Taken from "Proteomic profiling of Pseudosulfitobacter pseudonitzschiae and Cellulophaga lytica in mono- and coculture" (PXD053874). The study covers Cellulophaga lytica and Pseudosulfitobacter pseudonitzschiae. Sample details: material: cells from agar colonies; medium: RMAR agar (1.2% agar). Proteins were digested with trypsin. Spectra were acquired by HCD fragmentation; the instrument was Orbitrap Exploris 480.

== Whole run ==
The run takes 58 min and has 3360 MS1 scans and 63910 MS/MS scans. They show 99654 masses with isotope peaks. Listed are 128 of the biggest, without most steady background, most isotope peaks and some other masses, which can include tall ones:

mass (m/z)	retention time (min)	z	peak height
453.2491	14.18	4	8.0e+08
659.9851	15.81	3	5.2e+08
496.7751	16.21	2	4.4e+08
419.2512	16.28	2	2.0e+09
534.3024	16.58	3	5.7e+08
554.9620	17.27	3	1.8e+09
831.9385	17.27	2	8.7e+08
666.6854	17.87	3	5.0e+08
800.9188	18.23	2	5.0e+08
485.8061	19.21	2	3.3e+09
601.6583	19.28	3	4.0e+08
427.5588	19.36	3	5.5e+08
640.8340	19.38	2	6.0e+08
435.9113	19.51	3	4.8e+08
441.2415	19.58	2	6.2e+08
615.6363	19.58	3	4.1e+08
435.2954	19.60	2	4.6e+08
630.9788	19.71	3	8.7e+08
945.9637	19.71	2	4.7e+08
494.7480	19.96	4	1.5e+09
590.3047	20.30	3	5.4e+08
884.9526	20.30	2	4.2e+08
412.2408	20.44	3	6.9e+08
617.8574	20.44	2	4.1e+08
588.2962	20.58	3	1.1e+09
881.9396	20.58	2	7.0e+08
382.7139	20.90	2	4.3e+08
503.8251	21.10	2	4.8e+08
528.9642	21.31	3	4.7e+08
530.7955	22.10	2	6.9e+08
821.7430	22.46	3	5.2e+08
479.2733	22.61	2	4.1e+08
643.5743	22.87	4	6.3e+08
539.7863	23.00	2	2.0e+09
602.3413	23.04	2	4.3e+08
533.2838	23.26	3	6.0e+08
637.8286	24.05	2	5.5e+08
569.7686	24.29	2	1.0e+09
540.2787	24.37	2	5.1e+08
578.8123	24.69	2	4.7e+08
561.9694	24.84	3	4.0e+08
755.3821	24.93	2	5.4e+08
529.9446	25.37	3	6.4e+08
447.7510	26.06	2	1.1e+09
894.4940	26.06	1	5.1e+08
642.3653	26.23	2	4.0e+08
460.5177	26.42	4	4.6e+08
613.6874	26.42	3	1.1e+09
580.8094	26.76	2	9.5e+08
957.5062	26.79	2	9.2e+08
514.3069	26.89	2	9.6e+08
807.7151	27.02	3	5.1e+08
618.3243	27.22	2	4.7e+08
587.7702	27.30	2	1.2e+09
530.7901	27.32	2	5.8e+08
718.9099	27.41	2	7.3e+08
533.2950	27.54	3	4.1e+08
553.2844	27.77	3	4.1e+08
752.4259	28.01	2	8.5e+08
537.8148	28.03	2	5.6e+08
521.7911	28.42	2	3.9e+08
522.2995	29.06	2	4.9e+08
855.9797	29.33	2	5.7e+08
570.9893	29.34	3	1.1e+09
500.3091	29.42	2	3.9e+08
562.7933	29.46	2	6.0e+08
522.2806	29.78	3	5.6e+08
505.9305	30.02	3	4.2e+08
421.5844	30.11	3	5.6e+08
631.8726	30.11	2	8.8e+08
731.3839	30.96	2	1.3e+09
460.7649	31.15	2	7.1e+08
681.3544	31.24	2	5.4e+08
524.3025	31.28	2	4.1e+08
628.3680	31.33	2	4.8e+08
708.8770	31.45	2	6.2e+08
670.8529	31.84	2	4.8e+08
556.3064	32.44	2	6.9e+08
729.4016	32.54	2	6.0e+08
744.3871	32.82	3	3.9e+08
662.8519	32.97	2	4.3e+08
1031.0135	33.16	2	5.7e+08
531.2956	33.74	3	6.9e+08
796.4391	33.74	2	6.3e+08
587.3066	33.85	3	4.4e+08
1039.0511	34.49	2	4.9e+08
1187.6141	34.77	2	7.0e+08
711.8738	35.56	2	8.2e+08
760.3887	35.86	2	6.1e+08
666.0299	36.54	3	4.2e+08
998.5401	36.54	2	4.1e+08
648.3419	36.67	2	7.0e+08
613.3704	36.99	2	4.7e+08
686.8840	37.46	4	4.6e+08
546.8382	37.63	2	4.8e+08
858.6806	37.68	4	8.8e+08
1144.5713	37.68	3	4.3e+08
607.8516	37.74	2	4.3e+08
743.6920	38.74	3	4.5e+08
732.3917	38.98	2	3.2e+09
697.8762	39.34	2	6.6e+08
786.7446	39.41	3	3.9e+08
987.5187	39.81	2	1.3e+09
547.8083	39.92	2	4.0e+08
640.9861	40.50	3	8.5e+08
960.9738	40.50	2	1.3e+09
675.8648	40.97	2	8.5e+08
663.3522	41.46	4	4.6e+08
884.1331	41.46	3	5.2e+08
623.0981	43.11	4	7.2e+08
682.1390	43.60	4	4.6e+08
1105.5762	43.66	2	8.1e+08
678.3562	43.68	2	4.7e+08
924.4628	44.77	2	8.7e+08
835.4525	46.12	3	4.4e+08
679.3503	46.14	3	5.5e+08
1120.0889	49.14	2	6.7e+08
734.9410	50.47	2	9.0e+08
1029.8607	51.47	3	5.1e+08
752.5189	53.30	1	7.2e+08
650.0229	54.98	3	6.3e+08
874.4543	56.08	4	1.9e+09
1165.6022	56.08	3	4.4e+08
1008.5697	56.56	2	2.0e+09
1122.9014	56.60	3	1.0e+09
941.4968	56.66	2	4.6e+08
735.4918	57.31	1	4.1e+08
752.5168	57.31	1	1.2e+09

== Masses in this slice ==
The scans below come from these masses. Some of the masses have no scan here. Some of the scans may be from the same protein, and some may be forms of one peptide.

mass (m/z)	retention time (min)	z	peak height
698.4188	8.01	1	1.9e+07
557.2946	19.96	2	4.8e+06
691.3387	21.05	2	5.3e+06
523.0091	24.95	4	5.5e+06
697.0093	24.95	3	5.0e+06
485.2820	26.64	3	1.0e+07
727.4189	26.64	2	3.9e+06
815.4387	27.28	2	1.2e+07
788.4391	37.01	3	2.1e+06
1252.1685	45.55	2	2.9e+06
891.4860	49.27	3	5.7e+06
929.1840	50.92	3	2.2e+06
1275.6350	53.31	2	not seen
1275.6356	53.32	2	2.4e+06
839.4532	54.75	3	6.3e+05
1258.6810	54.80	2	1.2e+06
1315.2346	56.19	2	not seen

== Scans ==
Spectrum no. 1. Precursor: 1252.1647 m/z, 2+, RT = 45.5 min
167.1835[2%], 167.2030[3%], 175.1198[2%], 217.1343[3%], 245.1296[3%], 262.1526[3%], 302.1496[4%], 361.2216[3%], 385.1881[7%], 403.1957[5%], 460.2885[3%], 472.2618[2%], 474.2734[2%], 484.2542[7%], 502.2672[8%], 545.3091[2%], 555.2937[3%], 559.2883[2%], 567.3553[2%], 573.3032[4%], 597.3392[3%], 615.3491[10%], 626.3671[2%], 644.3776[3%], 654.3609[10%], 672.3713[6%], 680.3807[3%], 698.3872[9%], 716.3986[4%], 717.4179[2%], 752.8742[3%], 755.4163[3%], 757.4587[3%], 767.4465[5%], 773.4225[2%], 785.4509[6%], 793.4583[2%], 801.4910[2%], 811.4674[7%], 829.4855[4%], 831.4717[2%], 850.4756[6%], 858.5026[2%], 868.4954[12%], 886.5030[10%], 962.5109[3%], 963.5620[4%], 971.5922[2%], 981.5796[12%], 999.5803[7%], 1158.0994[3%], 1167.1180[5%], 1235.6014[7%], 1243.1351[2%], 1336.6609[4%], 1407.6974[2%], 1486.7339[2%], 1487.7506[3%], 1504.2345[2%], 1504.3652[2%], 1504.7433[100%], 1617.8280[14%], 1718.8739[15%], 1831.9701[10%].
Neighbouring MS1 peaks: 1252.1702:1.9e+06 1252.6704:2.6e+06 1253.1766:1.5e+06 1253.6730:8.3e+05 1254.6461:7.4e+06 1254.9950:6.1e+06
Possible sequences:
* GLPFGTVLTLPATGSEMNSGLVVSR | 0.99
Peak identities: {"1504.7433": "y15", "1718.8739": "y17", "1617.8280": "y16", "981.5796": "b10-18", "868.4954": "b9-18", "654.3609": "b7-18", "1831.9701": "y18", "886.5030": "b9", "615.3491": "int. PFGTVL", "502.2672": "int. PFGTV", "999.5803": "b10", "1235.6014": "y12", "672.3713": "b7", "785.4509": "b8", "1167.1180": "y23^2", "403.1957": "int. PFGT", "767.4465": "b8-18", "1336.6609": "y13", "573.3032": "b6", "302.1496": "int. PFG", "555.2937": "b6-18", "262.1526": "y2", "361.2216": "y3", "752.8742": "y15^2", "644.3776": "a7", "460.2885": "y4", "217.1343": "int. PF-28", "1158.0994": "y23-18^2", "245.1296": "int. PF", "757.4587": "a8", "962.5109": "y9", "1407.6974": "y14", "175.1198": "y1", "1486.7339": "y15-18", "1243.1351": "parent-18^2", "717.4179": "y7", "545.3091": "a6", "971.5922": "a10", "831.4717": "y8", "472.2618": "b5"}

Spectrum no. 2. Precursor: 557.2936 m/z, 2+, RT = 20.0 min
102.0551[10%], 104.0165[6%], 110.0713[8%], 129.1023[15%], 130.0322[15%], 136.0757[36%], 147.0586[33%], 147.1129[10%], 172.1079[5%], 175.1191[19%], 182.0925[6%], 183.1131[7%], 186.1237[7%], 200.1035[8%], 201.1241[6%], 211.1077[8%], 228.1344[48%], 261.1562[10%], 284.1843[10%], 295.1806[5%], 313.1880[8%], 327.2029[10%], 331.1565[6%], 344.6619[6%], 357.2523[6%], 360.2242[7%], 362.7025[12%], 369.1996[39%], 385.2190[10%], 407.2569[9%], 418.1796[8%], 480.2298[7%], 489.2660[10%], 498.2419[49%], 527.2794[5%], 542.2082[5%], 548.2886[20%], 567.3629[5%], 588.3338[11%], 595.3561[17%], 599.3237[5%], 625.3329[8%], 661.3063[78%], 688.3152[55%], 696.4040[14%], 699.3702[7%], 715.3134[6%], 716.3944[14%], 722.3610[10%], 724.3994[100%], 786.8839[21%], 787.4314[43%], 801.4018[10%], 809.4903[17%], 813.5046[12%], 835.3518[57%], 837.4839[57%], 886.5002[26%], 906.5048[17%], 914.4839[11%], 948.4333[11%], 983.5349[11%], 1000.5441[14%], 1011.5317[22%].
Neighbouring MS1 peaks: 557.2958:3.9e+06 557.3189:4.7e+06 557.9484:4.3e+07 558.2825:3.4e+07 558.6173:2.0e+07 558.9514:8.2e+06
Possible sequences:
* QALLPEDAEK | 0.90
Peak identities: {"688.3152": "y6", "548.2886": "parent-18^2", "129.1023": "y1-18", "914.4839": "y8", "801.4018": "y7", "102.0551": "imm E", "147.1129": "y1", "200.1035": "b2", "313.1880": "b3", "344.6619": "y6^2", "182.0925": "b2-18", "172.1079": "a2", "295.1806": "b3-18"}
Likely also present: INVAQVEVNK [z=2] - b2 228.1344, y2 261.1562, b3 327.2029, y3 360.2242, y4 489.2660, y5 588.3338, y6 716.3944, y7 787.4314, y8 886.5002, y9 1000.5441

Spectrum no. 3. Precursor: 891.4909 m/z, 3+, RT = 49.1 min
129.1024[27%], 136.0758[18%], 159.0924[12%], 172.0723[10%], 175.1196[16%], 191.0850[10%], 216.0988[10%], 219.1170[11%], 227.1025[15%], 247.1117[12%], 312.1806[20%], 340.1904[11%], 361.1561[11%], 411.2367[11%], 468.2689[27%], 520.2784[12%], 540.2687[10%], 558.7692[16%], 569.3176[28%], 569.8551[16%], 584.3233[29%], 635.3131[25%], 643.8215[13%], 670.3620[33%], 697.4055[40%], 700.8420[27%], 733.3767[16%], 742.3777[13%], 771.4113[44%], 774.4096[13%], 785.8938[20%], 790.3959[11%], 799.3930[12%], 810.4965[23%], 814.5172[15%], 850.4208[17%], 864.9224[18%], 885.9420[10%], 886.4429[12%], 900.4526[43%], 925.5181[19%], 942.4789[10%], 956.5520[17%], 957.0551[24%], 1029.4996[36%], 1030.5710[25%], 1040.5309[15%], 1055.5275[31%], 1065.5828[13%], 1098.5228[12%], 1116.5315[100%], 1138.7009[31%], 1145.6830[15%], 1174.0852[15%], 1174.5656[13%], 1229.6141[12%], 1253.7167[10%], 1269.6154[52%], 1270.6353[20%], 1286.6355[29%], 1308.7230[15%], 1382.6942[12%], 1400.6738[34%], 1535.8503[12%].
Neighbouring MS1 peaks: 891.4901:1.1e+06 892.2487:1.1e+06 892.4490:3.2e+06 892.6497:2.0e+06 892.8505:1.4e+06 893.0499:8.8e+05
Possible sequences:
* SMGGPALFPTFSILDPQVITSIPKR | 0.60
* anything else | 0.40
Peak identities: {"1138.7009": "y10", "957.0551": "y17^2+i", "956.5520": "y17^2", "569.8551": "y10^2", "175.1196": "y1", "814.5172": "y7", "191.0850": "a2", "1253.7167": "y11"}

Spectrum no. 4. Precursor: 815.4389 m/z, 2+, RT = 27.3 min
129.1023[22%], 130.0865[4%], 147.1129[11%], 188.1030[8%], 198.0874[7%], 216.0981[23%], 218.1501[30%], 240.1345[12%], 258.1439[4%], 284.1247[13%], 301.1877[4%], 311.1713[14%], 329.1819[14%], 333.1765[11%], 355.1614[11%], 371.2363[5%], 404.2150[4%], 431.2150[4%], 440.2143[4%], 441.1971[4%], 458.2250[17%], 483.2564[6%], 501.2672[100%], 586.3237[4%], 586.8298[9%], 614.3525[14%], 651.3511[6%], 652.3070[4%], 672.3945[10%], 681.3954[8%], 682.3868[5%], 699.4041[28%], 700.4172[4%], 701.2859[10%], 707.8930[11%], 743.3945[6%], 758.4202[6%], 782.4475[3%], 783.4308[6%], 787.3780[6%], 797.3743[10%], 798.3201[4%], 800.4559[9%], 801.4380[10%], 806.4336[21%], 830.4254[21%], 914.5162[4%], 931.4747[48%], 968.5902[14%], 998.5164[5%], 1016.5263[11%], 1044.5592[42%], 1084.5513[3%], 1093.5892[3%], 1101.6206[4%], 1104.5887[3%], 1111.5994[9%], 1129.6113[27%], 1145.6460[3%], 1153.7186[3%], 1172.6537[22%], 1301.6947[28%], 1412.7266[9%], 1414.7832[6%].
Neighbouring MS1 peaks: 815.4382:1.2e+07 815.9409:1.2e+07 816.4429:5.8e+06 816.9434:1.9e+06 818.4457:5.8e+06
Possible sequences:
* NTIEKLTSEIPADAK | 0.99
Peak identities: {"501.2672": "y5", "931.4747": "y9", "1044.5592": "y10", "218.1501": "y2", "699.4041": "b6", "1301.6947": "y12", "1129.6113": "b10", "216.0981": "b2", "129.1023": "y1-18", "1172.6537": "y11", "830.4254": "y8", "806.4336": "parent-18^2", "458.2250": "b4", "614.3525": "y6", "329.1819": "b3", "311.1713": "b3-18", "284.1247": "int. PAD", "240.1345": "int. EK-18", "355.1614": "int. PADA", "147.1129": "y1", "1016.5263": "b9", "333.1765": "y3", "707.8930": "y13^2", "800.4559": "b7", "1412.7266": "b13", "1111.5994": "b10-18", "586.8298": "y11^2", "188.1030": "a2", "681.3954": "b6-18", "198.0874": "b2-18", "483.2564": "y5-18", "743.3945": "y7", "651.3511": "y12^2", "1414.7832": "y13", "783.4308": "b7-17", "758.4202": "y14^2", "998.5164": "b9-18", "1101.6206": "a10", "404.2150": "y4", "258.1439": "int. EK", "586.3237": "b5", "431.2150": "int. LTSE", "301.1877": "a3", "441.1971": "b4-17", "130.0865": "y1-17", "440.2143": "b4-18", "782.4475": "b7-18"}

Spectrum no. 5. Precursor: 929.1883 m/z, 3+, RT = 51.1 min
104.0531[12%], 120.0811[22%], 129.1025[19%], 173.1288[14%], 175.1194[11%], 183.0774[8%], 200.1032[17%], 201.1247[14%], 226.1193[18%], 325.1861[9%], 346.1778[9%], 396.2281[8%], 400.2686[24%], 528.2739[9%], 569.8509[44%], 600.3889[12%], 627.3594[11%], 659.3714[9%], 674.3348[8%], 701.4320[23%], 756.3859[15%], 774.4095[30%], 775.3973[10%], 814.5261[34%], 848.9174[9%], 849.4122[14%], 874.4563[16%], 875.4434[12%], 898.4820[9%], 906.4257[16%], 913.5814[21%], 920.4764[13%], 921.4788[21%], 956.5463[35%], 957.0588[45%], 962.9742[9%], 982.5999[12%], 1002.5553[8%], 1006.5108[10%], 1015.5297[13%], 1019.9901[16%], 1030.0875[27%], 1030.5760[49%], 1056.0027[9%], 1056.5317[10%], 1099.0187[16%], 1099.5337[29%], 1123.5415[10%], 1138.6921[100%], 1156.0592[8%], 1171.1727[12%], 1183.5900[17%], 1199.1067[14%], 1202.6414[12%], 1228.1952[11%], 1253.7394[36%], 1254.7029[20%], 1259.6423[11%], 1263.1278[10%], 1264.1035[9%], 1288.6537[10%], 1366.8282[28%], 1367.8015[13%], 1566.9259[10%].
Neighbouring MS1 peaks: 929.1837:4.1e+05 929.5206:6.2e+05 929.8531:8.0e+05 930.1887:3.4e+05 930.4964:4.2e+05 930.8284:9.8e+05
Possible sequences:
* LSMGGPALFPTFSILDPQVITSIPKR | 0.99
Peak identities: {"1138.6921": "y10", "569.8509": "y10^2", "1253.7394": "y11", "956.5463": "y17^2", "814.5261": "y7", "1366.8282": "y12", "1030.0875": "y18^2", "400.2686": "y3", "701.4320": "y6", "120.0811": "imm F", "913.5814": "y8", "226.1193": "int. PQ", "874.4563": "b9", "201.1247": "b2", "173.1288": "a2", "104.0531": "imm M", "600.3889": "y5", "175.1194": "y1", "627.3594": "y11^2", "1566.9259": "y14", "1288.6537": "b13-18", "346.1778": "int. FPT", "325.1861": "int. PQV"}

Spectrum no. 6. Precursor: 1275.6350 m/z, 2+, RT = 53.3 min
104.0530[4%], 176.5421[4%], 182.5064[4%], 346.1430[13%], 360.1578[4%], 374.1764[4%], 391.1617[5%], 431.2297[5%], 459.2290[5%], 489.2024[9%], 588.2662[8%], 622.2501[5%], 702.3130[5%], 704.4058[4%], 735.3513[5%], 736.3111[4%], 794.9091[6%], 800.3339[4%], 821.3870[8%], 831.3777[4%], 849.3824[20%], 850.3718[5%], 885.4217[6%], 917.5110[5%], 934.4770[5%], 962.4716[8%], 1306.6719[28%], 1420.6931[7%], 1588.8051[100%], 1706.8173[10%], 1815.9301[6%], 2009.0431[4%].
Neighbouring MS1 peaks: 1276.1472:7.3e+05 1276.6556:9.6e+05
Possible sequences:
* VDMIEFGGIPANPEYNVLMEALK | 0.90
Peak identities: {"1588.8051": "y14", "1306.6719": "y11", "849.3824": "b8", "346.1430": "b3", "489.2024": "int. DMIE", "962.4716": "b9", "588.2662": "b5", "821.3870": "a8", "1420.6931": "y12", "1815.9301": "y17", "794.9091": "y14^2", "735.3513": "b6", "459.2290": "b4", "431.2297": "a4", "934.4770": "a9", "391.1617": "int. EFGG", "917.5110": "y8", "831.3777": "b8-18", "704.4058": "y6", "360.1578": "int. DMI", "104.0530": "imm M", "374.1764": "int. MIE"}

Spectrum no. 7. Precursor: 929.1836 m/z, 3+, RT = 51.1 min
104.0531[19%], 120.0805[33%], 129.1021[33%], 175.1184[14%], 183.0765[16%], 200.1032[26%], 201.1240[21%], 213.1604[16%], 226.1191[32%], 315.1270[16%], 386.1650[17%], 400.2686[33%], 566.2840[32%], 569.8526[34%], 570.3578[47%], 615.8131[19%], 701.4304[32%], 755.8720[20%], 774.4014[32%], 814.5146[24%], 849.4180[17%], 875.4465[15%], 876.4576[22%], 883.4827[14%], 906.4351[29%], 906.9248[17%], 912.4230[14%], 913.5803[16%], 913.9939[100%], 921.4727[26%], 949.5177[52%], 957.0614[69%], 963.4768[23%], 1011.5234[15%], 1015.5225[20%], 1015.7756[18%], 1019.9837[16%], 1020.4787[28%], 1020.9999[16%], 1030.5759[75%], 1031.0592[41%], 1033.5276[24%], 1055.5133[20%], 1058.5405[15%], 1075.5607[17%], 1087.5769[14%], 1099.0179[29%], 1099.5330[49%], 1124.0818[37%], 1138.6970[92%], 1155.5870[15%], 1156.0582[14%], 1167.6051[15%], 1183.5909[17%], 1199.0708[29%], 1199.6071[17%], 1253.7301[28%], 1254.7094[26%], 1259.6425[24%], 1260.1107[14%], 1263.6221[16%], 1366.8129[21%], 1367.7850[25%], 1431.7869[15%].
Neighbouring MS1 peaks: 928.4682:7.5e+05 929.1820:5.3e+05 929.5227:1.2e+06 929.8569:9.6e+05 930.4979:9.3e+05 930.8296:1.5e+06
Same precursor as scan 5 and at about the same time. Recurring here: that scan's y3, y6, y7, y8, y10, y10^2, y11 and y12.
Possible sequences:
* LSMGGPALFPTFSILDPQVITSIPKR | 0.90
Peak identities: {"1138.6970": "y10", "570.3578": "y10^2+i", "569.8526": "y10^2", "120.0805": "imm F", "400.2686": "y3", "226.1191": "int. GPA", "701.4304": "y6", "1253.7301": "y11", "814.5146": "y7", "201.1240": "b2", "1366.8129": "y12", "104.0531": "imm M", "913.5803": "y8", "175.1184": "y1"}

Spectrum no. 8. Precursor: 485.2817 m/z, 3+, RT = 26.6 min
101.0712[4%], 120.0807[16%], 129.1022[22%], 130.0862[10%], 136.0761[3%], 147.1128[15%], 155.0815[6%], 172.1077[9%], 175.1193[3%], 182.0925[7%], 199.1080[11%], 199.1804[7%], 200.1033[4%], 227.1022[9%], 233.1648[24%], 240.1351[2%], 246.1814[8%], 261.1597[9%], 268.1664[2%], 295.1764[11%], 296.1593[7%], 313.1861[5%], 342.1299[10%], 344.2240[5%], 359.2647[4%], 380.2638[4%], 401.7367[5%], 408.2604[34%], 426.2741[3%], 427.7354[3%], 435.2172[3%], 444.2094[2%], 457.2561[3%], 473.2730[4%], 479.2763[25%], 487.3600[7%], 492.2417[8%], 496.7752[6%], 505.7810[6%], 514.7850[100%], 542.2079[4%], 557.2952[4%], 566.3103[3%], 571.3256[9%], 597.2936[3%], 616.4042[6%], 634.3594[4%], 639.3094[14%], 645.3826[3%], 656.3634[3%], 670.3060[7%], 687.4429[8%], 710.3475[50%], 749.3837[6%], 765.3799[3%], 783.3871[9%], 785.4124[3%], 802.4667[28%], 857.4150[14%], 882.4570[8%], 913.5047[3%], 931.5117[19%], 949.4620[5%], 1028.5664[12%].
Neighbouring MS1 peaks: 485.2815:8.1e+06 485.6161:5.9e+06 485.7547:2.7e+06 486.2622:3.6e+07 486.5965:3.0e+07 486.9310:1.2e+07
Compared with scan 2, the neutral mass is about 340.25 Da heavier. Shared peaks include that scan's b2, b3 and y1. Moved by the same mass, divided by the ion's charge: that scan's y6 to 1028.5664 (y9 here), y6^2 to 514.7850 (y9^2 here).
Possible sequences:
* QALLPEDAEKIVK | 0.99
Peak identities: {"514.7850": "y9^2", "408.2604": "b4-18", "802.4667": "y7", "479.2763": "parent-18^3", "129.1022": "y1-18", "931.5117": "y8", "147.1128": "y1", "1028.5664": "y9", "295.1764": "b3-18", "199.1080": "int. PE-28", "342.1299": "int. PED", "130.0862": "y1-17", "172.1077": "a2", "227.1022": "int. PE", "571.3256": "y10^2", "687.4429": "y6", "246.1814": "y2", "182.0925": "b2-18", "487.3600": "y4", "296.1593": "b3-17", "670.3060": "int. PEDAEK", "749.3837": "b7-18", "616.4042": "y5", "505.7810": "y9-18^2", "313.1861": "b3", "401.7367": "y7^2", "344.2240": "y6^2", "949.4620": "b9-18", "542.2079": "int. PEDAE", "101.0712": "a1", "634.3594": "b6-18", "200.1033": "b2", "359.2647": "y3", "913.5047": "y8-18", "426.2741": "b4", "457.2561": "y8-18^2", "444.2094": "int. DAEK"}

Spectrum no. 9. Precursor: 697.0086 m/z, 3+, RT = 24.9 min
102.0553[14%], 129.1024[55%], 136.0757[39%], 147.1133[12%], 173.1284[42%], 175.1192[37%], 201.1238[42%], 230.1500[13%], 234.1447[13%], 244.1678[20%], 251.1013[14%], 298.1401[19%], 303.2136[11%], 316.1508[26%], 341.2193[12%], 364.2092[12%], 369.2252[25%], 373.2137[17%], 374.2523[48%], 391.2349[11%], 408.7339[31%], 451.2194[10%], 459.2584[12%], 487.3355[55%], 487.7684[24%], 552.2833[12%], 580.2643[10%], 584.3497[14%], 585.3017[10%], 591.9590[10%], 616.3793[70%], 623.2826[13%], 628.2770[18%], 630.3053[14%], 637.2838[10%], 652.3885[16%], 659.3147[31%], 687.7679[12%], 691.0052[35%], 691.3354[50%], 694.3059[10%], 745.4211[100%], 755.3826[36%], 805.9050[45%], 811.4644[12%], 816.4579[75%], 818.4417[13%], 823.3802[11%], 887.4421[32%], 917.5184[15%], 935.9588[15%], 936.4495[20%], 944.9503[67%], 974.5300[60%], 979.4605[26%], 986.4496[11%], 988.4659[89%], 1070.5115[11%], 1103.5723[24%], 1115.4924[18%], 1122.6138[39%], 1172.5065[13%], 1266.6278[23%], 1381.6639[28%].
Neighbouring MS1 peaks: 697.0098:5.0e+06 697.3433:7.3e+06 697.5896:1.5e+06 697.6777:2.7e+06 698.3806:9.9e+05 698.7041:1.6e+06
Possible sequences:
* LSDYTKDYEGTAEEIAKR | 0.99
Peak identities: {"745.4211": "y6", "988.4659": "y17^2", "816.4579": "y7", "616.3793": "y5", "944.9503": "y16^2", "974.5300": "y9", "487.3355": "y4", "691.3354": "y12^2", "374.2523": "y3", "805.9050": "y14^2", "201.1238": "b2", "173.1284": "a2", "136.0757": "imm Y", "175.1192": "y1", "755.3826": "y13^2", "691.0052": "parent-18^3", "887.4421": "y15^2", "659.3147": "y17^3", "408.7339": "y7^2", "1381.6639": "y12", "316.1508": "b3", "979.4605": "y17-18^2", "487.7684": "y9^2", "1103.5723": "y10", "1266.6278": "y11", "298.1401": "b3-18", "628.2770": "b11-18^2", "1115.4924": "b9", "373.2137": "y6^2", "102.0553": "imm E", "630.3053": "y16^3", "230.1500": "int. TK", "1172.5065": "b10", "552.2833": "y10^2", "364.2092": "y6-18^2", "459.2584": "y8^2", "303.2136": "y2", "986.4496": "b8", "823.3802": "b7", "637.2838": "b11^2", "591.9590": "y15^3", "580.2643": "b5"}

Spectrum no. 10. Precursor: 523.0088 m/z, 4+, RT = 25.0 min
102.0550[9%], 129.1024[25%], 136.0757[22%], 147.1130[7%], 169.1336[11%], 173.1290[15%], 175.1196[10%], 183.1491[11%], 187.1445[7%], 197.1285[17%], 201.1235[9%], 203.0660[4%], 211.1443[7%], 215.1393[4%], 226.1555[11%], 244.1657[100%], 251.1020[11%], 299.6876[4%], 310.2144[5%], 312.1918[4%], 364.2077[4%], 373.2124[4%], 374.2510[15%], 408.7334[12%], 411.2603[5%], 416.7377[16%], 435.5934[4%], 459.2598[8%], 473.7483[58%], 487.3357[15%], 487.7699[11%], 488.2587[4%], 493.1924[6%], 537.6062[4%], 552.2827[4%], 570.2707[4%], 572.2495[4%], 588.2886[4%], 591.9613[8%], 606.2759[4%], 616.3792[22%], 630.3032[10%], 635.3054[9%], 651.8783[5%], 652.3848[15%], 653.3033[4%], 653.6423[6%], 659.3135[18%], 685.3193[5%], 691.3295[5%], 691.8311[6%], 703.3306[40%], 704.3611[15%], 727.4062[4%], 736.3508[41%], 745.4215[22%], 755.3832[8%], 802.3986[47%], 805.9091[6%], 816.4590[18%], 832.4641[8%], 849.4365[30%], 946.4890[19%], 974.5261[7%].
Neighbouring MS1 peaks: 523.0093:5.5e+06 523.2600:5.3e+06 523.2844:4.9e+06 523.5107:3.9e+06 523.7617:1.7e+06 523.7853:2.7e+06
Same neutral mass as scan 9, at another charge and at about the same time. Shared peaks include that scan's y9, y9^2, y12^2, y13^2, y14^2, y15^3, y16^3 and y17^3.
Possible sequences:
* LSDYTKDYEGTAEEIAKR | 0.99
Peak identities: {"136.0757": "imm Y", "745.4215": "y6", "616.3792": "y5", "816.4590": "y7", "659.3135": "y17^3", "173.1290": "a2", "374.2510": "y3", "487.3357": "y4", "408.7334": "y7^2", "487.7699": "y9^2", "630.3032": "y16^3", "175.1196": "y1", "102.0550": "imm E", "201.1235": "b2", "755.3832": "y13^2", "591.9613": "y15^3", "459.2598": "y8^2", "974.5261": "y9", "805.9091": "y14^2", "691.8311": "y12^2+i", "691.3295": "y12^2", "727.4062": "y6-18", "537.6062": "y14^3", "364.2077": "y6-18^2", "299.6876": "y5-18^2", "373.2124": "y6^2"}
Likely also present: VPITFEDPK [z=2] - y1 147.1130, b2 197.1285, y2 244.1657, b3 310.2144, b4 411.2603, y5 635.3054, y6 736.3508, b7 802.3986, y7 849.4365, y8 946.4890

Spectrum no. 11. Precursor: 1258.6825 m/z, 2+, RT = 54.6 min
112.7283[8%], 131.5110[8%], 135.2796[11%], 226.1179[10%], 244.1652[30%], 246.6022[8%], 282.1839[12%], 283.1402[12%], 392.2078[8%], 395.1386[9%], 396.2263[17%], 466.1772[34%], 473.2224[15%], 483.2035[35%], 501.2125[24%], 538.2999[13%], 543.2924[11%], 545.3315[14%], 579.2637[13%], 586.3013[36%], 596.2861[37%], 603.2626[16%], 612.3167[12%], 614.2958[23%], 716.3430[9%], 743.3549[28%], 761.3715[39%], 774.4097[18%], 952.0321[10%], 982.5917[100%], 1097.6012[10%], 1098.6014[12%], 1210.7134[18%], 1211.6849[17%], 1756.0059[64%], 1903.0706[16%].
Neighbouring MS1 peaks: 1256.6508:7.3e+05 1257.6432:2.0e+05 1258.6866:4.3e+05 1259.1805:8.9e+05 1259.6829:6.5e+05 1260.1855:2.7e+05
Possible sequences:
* SMGGPALFPTFSILDPQVITSIPK | 0.90
Peak identities: {"982.5917": "y9", "1756.0059": "y16", "761.3715": "b8", "596.2861": "b7-18", "586.3013": "a7", "483.2035": "b6-18", "244.1652": "y2", "743.3549": "b8-18", "501.2125": "b6", "614.2958": "b7", "1210.7134": "y11", "1903.0706": "y17", "545.3315": "y5", "1098.6014": "y10+i", "283.1402": "int. GGPA", "952.0321": "y17^2", "226.1179": "int. PQ", "1097.6012": "y10"}

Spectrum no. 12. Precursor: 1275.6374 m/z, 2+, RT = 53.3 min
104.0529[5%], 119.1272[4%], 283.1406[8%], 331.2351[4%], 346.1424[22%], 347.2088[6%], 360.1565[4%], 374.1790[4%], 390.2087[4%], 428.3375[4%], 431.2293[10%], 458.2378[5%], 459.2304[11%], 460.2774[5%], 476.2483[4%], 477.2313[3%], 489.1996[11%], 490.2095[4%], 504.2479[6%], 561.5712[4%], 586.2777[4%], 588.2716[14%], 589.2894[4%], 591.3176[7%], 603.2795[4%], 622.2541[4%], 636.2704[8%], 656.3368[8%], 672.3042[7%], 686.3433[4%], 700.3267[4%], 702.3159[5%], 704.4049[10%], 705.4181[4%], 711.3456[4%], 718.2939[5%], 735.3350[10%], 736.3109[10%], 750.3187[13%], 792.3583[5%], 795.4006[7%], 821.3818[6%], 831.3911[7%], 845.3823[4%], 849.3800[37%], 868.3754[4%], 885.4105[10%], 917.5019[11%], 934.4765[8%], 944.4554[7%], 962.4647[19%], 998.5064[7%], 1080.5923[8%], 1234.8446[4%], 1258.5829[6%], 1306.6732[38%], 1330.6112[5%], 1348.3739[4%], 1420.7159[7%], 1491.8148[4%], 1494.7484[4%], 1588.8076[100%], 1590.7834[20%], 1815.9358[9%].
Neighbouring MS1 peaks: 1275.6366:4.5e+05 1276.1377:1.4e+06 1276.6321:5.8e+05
Same precursor as scan 6 and at about the same time. Shared peaks include scan 6's b8, b9, y6, y8, y11, y12, y14 and y17.
Possible sequences:
* VDMIEFGGIPANPEYNVLMEALK | 0.99
Peak identities: {"1588.8076": "y14", "1306.6732": "y11", "849.3800": "b8", "346.1424": "b3", "962.4647": "b9", "588.2716": "b5", "489.1996": "int. DMIE", "459.2304": "b4", "917.5019": "y8", "704.4049": "y6", "735.3350": "b6", "1815.9358": "y17", "934.4765": "a9", "1080.5923": "y9", "283.1406": "int. PAN", "1420.7159": "y12", "591.3176": "y5", "944.4554": "b9-18", "672.3042": "int. PANPEY", "821.3818": "a8", "460.2774": "y4", "792.3583": "b7", "104.0529": "imm M", "360.1565": "int. DMI", "603.2795": "int. PEYNV", "331.2351": "y3"}

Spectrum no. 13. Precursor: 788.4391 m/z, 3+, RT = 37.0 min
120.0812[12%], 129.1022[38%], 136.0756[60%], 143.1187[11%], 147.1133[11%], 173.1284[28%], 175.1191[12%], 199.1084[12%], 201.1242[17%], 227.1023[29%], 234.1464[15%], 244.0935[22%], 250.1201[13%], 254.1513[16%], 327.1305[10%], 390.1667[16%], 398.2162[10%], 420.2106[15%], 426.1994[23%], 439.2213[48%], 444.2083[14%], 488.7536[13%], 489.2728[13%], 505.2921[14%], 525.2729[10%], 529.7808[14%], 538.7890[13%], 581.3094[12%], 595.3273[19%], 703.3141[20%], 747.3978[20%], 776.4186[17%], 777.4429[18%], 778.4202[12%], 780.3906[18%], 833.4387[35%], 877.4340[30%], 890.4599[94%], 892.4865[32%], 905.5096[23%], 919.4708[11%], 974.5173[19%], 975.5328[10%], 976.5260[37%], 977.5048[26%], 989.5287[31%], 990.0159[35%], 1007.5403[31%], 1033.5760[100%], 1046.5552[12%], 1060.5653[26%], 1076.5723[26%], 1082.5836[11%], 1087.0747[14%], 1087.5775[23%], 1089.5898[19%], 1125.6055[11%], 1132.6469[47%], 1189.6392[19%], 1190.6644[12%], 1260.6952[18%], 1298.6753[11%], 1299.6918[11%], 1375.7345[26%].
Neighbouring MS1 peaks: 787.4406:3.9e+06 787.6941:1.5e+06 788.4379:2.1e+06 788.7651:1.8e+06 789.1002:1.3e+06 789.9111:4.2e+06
Possible sequences:
* VIKEENVTYLLAVGGGSVIDGTK via the M+1 peak | 0.90
Peak identities: {"890.4599": "y10", "136.0756": "imm Y", "129.1022": "y1-18", "833.4387": "y9", "989.5287": "y11", "1076.5723": "b9", "1060.5653": "y12", "595.3273": "b10^2", "1189.6392": "b10", "776.4186": "y8", "420.2106": "y4", "529.7808": "b9-18^2", "444.2083": "int. ENVT", "538.7890": "b9^2", "147.1133": "y1", "398.2162": "b7-17^2"}

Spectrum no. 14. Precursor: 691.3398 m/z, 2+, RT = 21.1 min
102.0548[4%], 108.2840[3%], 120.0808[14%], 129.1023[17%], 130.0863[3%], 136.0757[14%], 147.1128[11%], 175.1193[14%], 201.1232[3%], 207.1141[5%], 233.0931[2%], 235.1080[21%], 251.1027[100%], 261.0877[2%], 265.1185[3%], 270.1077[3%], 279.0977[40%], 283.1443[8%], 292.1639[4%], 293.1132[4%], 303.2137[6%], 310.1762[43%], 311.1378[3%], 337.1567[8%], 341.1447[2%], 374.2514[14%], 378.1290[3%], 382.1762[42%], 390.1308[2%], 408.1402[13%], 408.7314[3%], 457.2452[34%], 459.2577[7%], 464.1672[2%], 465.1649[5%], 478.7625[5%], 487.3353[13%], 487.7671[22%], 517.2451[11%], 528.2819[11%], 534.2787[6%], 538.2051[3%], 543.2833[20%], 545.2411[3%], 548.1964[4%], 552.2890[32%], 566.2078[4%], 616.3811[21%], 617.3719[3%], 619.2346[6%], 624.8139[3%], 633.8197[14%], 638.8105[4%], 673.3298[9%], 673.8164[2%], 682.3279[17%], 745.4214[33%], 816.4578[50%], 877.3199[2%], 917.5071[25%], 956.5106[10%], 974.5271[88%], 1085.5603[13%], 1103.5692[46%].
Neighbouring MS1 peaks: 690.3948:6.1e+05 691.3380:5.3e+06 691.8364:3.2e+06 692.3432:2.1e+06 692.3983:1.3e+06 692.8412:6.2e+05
Relative to scan 9, this peptide measures about 707.34 Da lighter. The peaks in common include scan 9's y6, y7, y7^2, y8^2, y9, y9^2, y10 and y10^2. Shifted by that mass: scan 9's b10 to 465.1649 (b4 here).
Possible sequences:
* DYEGTAEEIAKR | 0.90
Peak identities: {"251.1027": "a2", "974.5271": "y9", "816.4578": "y7", "1103.5692": "y10", "279.0977": "b2", "745.4214": "y6", "552.2890": "y10^2", "917.5071": "y8", "487.7671": "y9^2", "616.3811": "y5", "543.2833": "y10-18^2", "682.3279": "parent-18^2", "136.0757": "imm Y", "633.8197": "y11^2", "175.1193": "y1", "374.2514": "y3", "1085.5603": "y10-18", "487.3353": "y4", "408.1402": "b3", "956.5106": "y9-18", "459.2577": "y8^2", "303.2137": "y2", "619.2346": "b6-18", "478.7625": "y9-18^2", "465.1649": "b4", "293.1132": "int. YE", "548.1964": "b5-18", "566.2078": "b5", "102.0548": "imm E", "624.8139": "y11-18^2", "408.7314": "y7^2", "265.1185": "int. YE-28", "390.1308": "b3-18", "261.0877": "b2-18", "877.3199": "b8-18"}

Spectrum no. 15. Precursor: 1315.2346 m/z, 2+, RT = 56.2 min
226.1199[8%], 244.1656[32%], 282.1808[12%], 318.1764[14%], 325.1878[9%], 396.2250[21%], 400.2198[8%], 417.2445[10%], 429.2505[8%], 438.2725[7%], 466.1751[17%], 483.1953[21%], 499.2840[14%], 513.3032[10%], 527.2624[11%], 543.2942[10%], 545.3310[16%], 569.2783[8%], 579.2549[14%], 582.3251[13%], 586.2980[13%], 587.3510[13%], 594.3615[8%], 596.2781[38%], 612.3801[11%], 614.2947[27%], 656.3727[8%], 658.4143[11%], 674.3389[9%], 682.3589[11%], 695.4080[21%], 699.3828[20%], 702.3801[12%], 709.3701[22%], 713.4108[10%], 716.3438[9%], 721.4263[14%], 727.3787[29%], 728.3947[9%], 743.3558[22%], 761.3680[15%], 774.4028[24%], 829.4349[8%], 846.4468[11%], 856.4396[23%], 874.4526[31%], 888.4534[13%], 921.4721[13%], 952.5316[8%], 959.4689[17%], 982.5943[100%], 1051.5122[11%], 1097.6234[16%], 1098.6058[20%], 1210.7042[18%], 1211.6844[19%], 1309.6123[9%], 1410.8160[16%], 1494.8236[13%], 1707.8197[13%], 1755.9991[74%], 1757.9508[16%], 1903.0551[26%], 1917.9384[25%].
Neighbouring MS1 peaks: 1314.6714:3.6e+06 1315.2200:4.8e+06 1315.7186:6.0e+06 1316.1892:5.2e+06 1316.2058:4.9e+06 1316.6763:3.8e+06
Compared with scan 11, the neutral mass is about 113.10 Da heavier. The peaks in common include that scan's y2, y5, y9, y10, y11, y16 and y17.
Possible sequences:
* LSMGGPALFPTFSILDPQVITSIPK | 0.90
Peak identities: {"982.5943": "y9", "1755.9991": "y16", "596.2781": "b7-18", "244.1656": "y2", "874.4526": "b9", "727.3787": "b8", "614.2947": "b7", "1903.0551": "y17", "856.4396": "b9-18", "709.3701": "b8-18", "699.3828": "a8", "1210.7042": "y11", "1097.6234": "y10", "1410.8160": "y13", "545.3310": "y5", "586.2980": "a7", "282.1808": "int. PAL", "658.4143": "y6", "325.1878": "int. PQV", "226.1199": "int. PQ", "429.2505": "int. PALF", "438.2725": "int. PQVI"}

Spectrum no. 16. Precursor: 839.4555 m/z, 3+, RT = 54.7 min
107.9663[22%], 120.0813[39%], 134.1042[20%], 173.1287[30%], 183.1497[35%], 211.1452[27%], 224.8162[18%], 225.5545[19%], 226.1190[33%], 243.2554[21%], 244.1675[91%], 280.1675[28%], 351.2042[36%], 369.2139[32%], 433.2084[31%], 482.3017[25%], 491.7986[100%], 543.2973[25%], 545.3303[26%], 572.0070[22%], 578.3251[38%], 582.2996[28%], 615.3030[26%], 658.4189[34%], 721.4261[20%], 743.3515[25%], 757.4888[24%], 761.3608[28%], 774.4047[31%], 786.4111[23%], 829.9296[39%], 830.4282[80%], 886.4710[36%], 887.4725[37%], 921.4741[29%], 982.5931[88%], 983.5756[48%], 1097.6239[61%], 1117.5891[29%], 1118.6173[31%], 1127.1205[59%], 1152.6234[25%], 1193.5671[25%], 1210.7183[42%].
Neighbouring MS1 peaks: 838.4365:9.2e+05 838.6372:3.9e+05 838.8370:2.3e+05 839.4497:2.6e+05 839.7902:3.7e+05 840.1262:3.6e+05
Same neutral mass as scan 11, at another charge and at about the same time. Shared peaks include scan 11's b8, y2, y5, y9, y10 and y11.
Possible sequences:
* SMGGPALFPTFSILDPQVITSIPK | 0.90
Peak identities: {"491.7986": "y9^2", "244.1675": "y2", "982.5931": "y9", "1097.6239": "y10", "1210.7183": "y11", "120.0813": "imm F", "658.4189": "y6", "226.1190": "int. GPA", "433.2084": "int. PTFS", "761.3608": "b8", "545.3303": "y5", "1193.5671": "b12", "743.3515": "b8-18", "757.4888": "y7"}

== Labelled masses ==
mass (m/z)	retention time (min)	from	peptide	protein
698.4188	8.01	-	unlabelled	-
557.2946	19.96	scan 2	QALLPEDAEK	Alcohol dehydrogenase (NADP(+)) (F0RBK8)
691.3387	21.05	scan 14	DYEGTAEEIAKR	Alcohol dehydrogenase (NADP(+)) (F0RBK8)
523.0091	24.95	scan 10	LSDYTKDYEGTAEEIAKR	Alcohol dehydrogenase (NADP(+)) (F0RBK8)
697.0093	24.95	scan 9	LSDYTKDYEGTAEEIAKR	Alcohol dehydrogenase (NADP(+)) (F0RBK8)
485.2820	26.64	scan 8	QALLPEDAEKIVK	Alcohol dehydrogenase (NADP(+)) (F0RBK8)
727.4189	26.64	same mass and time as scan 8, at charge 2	QALLPEDAEKIVK	Alcohol dehydrogenase (NADP(+)) (F0RBK8)
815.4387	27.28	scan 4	NTIEKLTSEIPADAK	Alcohol dehydrogenase (NADP(+)) (F0RBK8)
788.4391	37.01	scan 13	VIKEENVTYLLAVGGGSVIDGTK via the M+1 peak	Alcohol dehydrogenase (NADP(+)) (F0RBK8)
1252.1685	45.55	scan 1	GLPFGTVLTLPATGSEMNSGLVVSR	Alcohol dehydrogenase (NADP(+)) (F0RBK8)
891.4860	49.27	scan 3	SMGGPALFPTFSILDPQVITSIPKR (uncertain)	Alcohol dehydrogenase (NADP(+)) (F0RBK8), if the peptide is right
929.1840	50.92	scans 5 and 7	LSMGGPALFPTFSILDPQVITSIPKR	Alcohol dehydrogenase (NADP(+)) (F0RBK8)
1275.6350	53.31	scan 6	VDMIEFGGIPANPEYNVLMEALK	Alcohol dehydrogenase (NADP(+)) (F0RBK8)
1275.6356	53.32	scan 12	VDMIEFGGIPANPEYNVLMEALK	Alcohol dehydrogenase (NADP(+)) (F0RBK8)
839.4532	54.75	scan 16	SMGGPALFPTFSILDPQVITSIPK	Alcohol dehydrogenase (NADP(+)) (F0RBK8)
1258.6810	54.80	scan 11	SMGGPALFPTFSILDPQVITSIPK	Alcohol dehydrogenase (NADP(+)) (F0RBK8)
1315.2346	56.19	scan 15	LSMGGPALFPTFSILDPQVITSIPK	Alcohol dehydrogenase (NADP(+)) (F0RBK8)

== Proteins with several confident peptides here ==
- Scans 1, 2, 4, 5, 6, 7, 8, 9, 10, 11, 12, 13, 14, 15 and 16: 11 peptides of Alcohol dehydrogenase (NADP(+)) (Celly_2841, F0RBK8). These scans cover residues 17-31, 57-102, 128-152, 159-184, 341-358 and 370-382 of its 385 residues. Scan 3 may belong here too.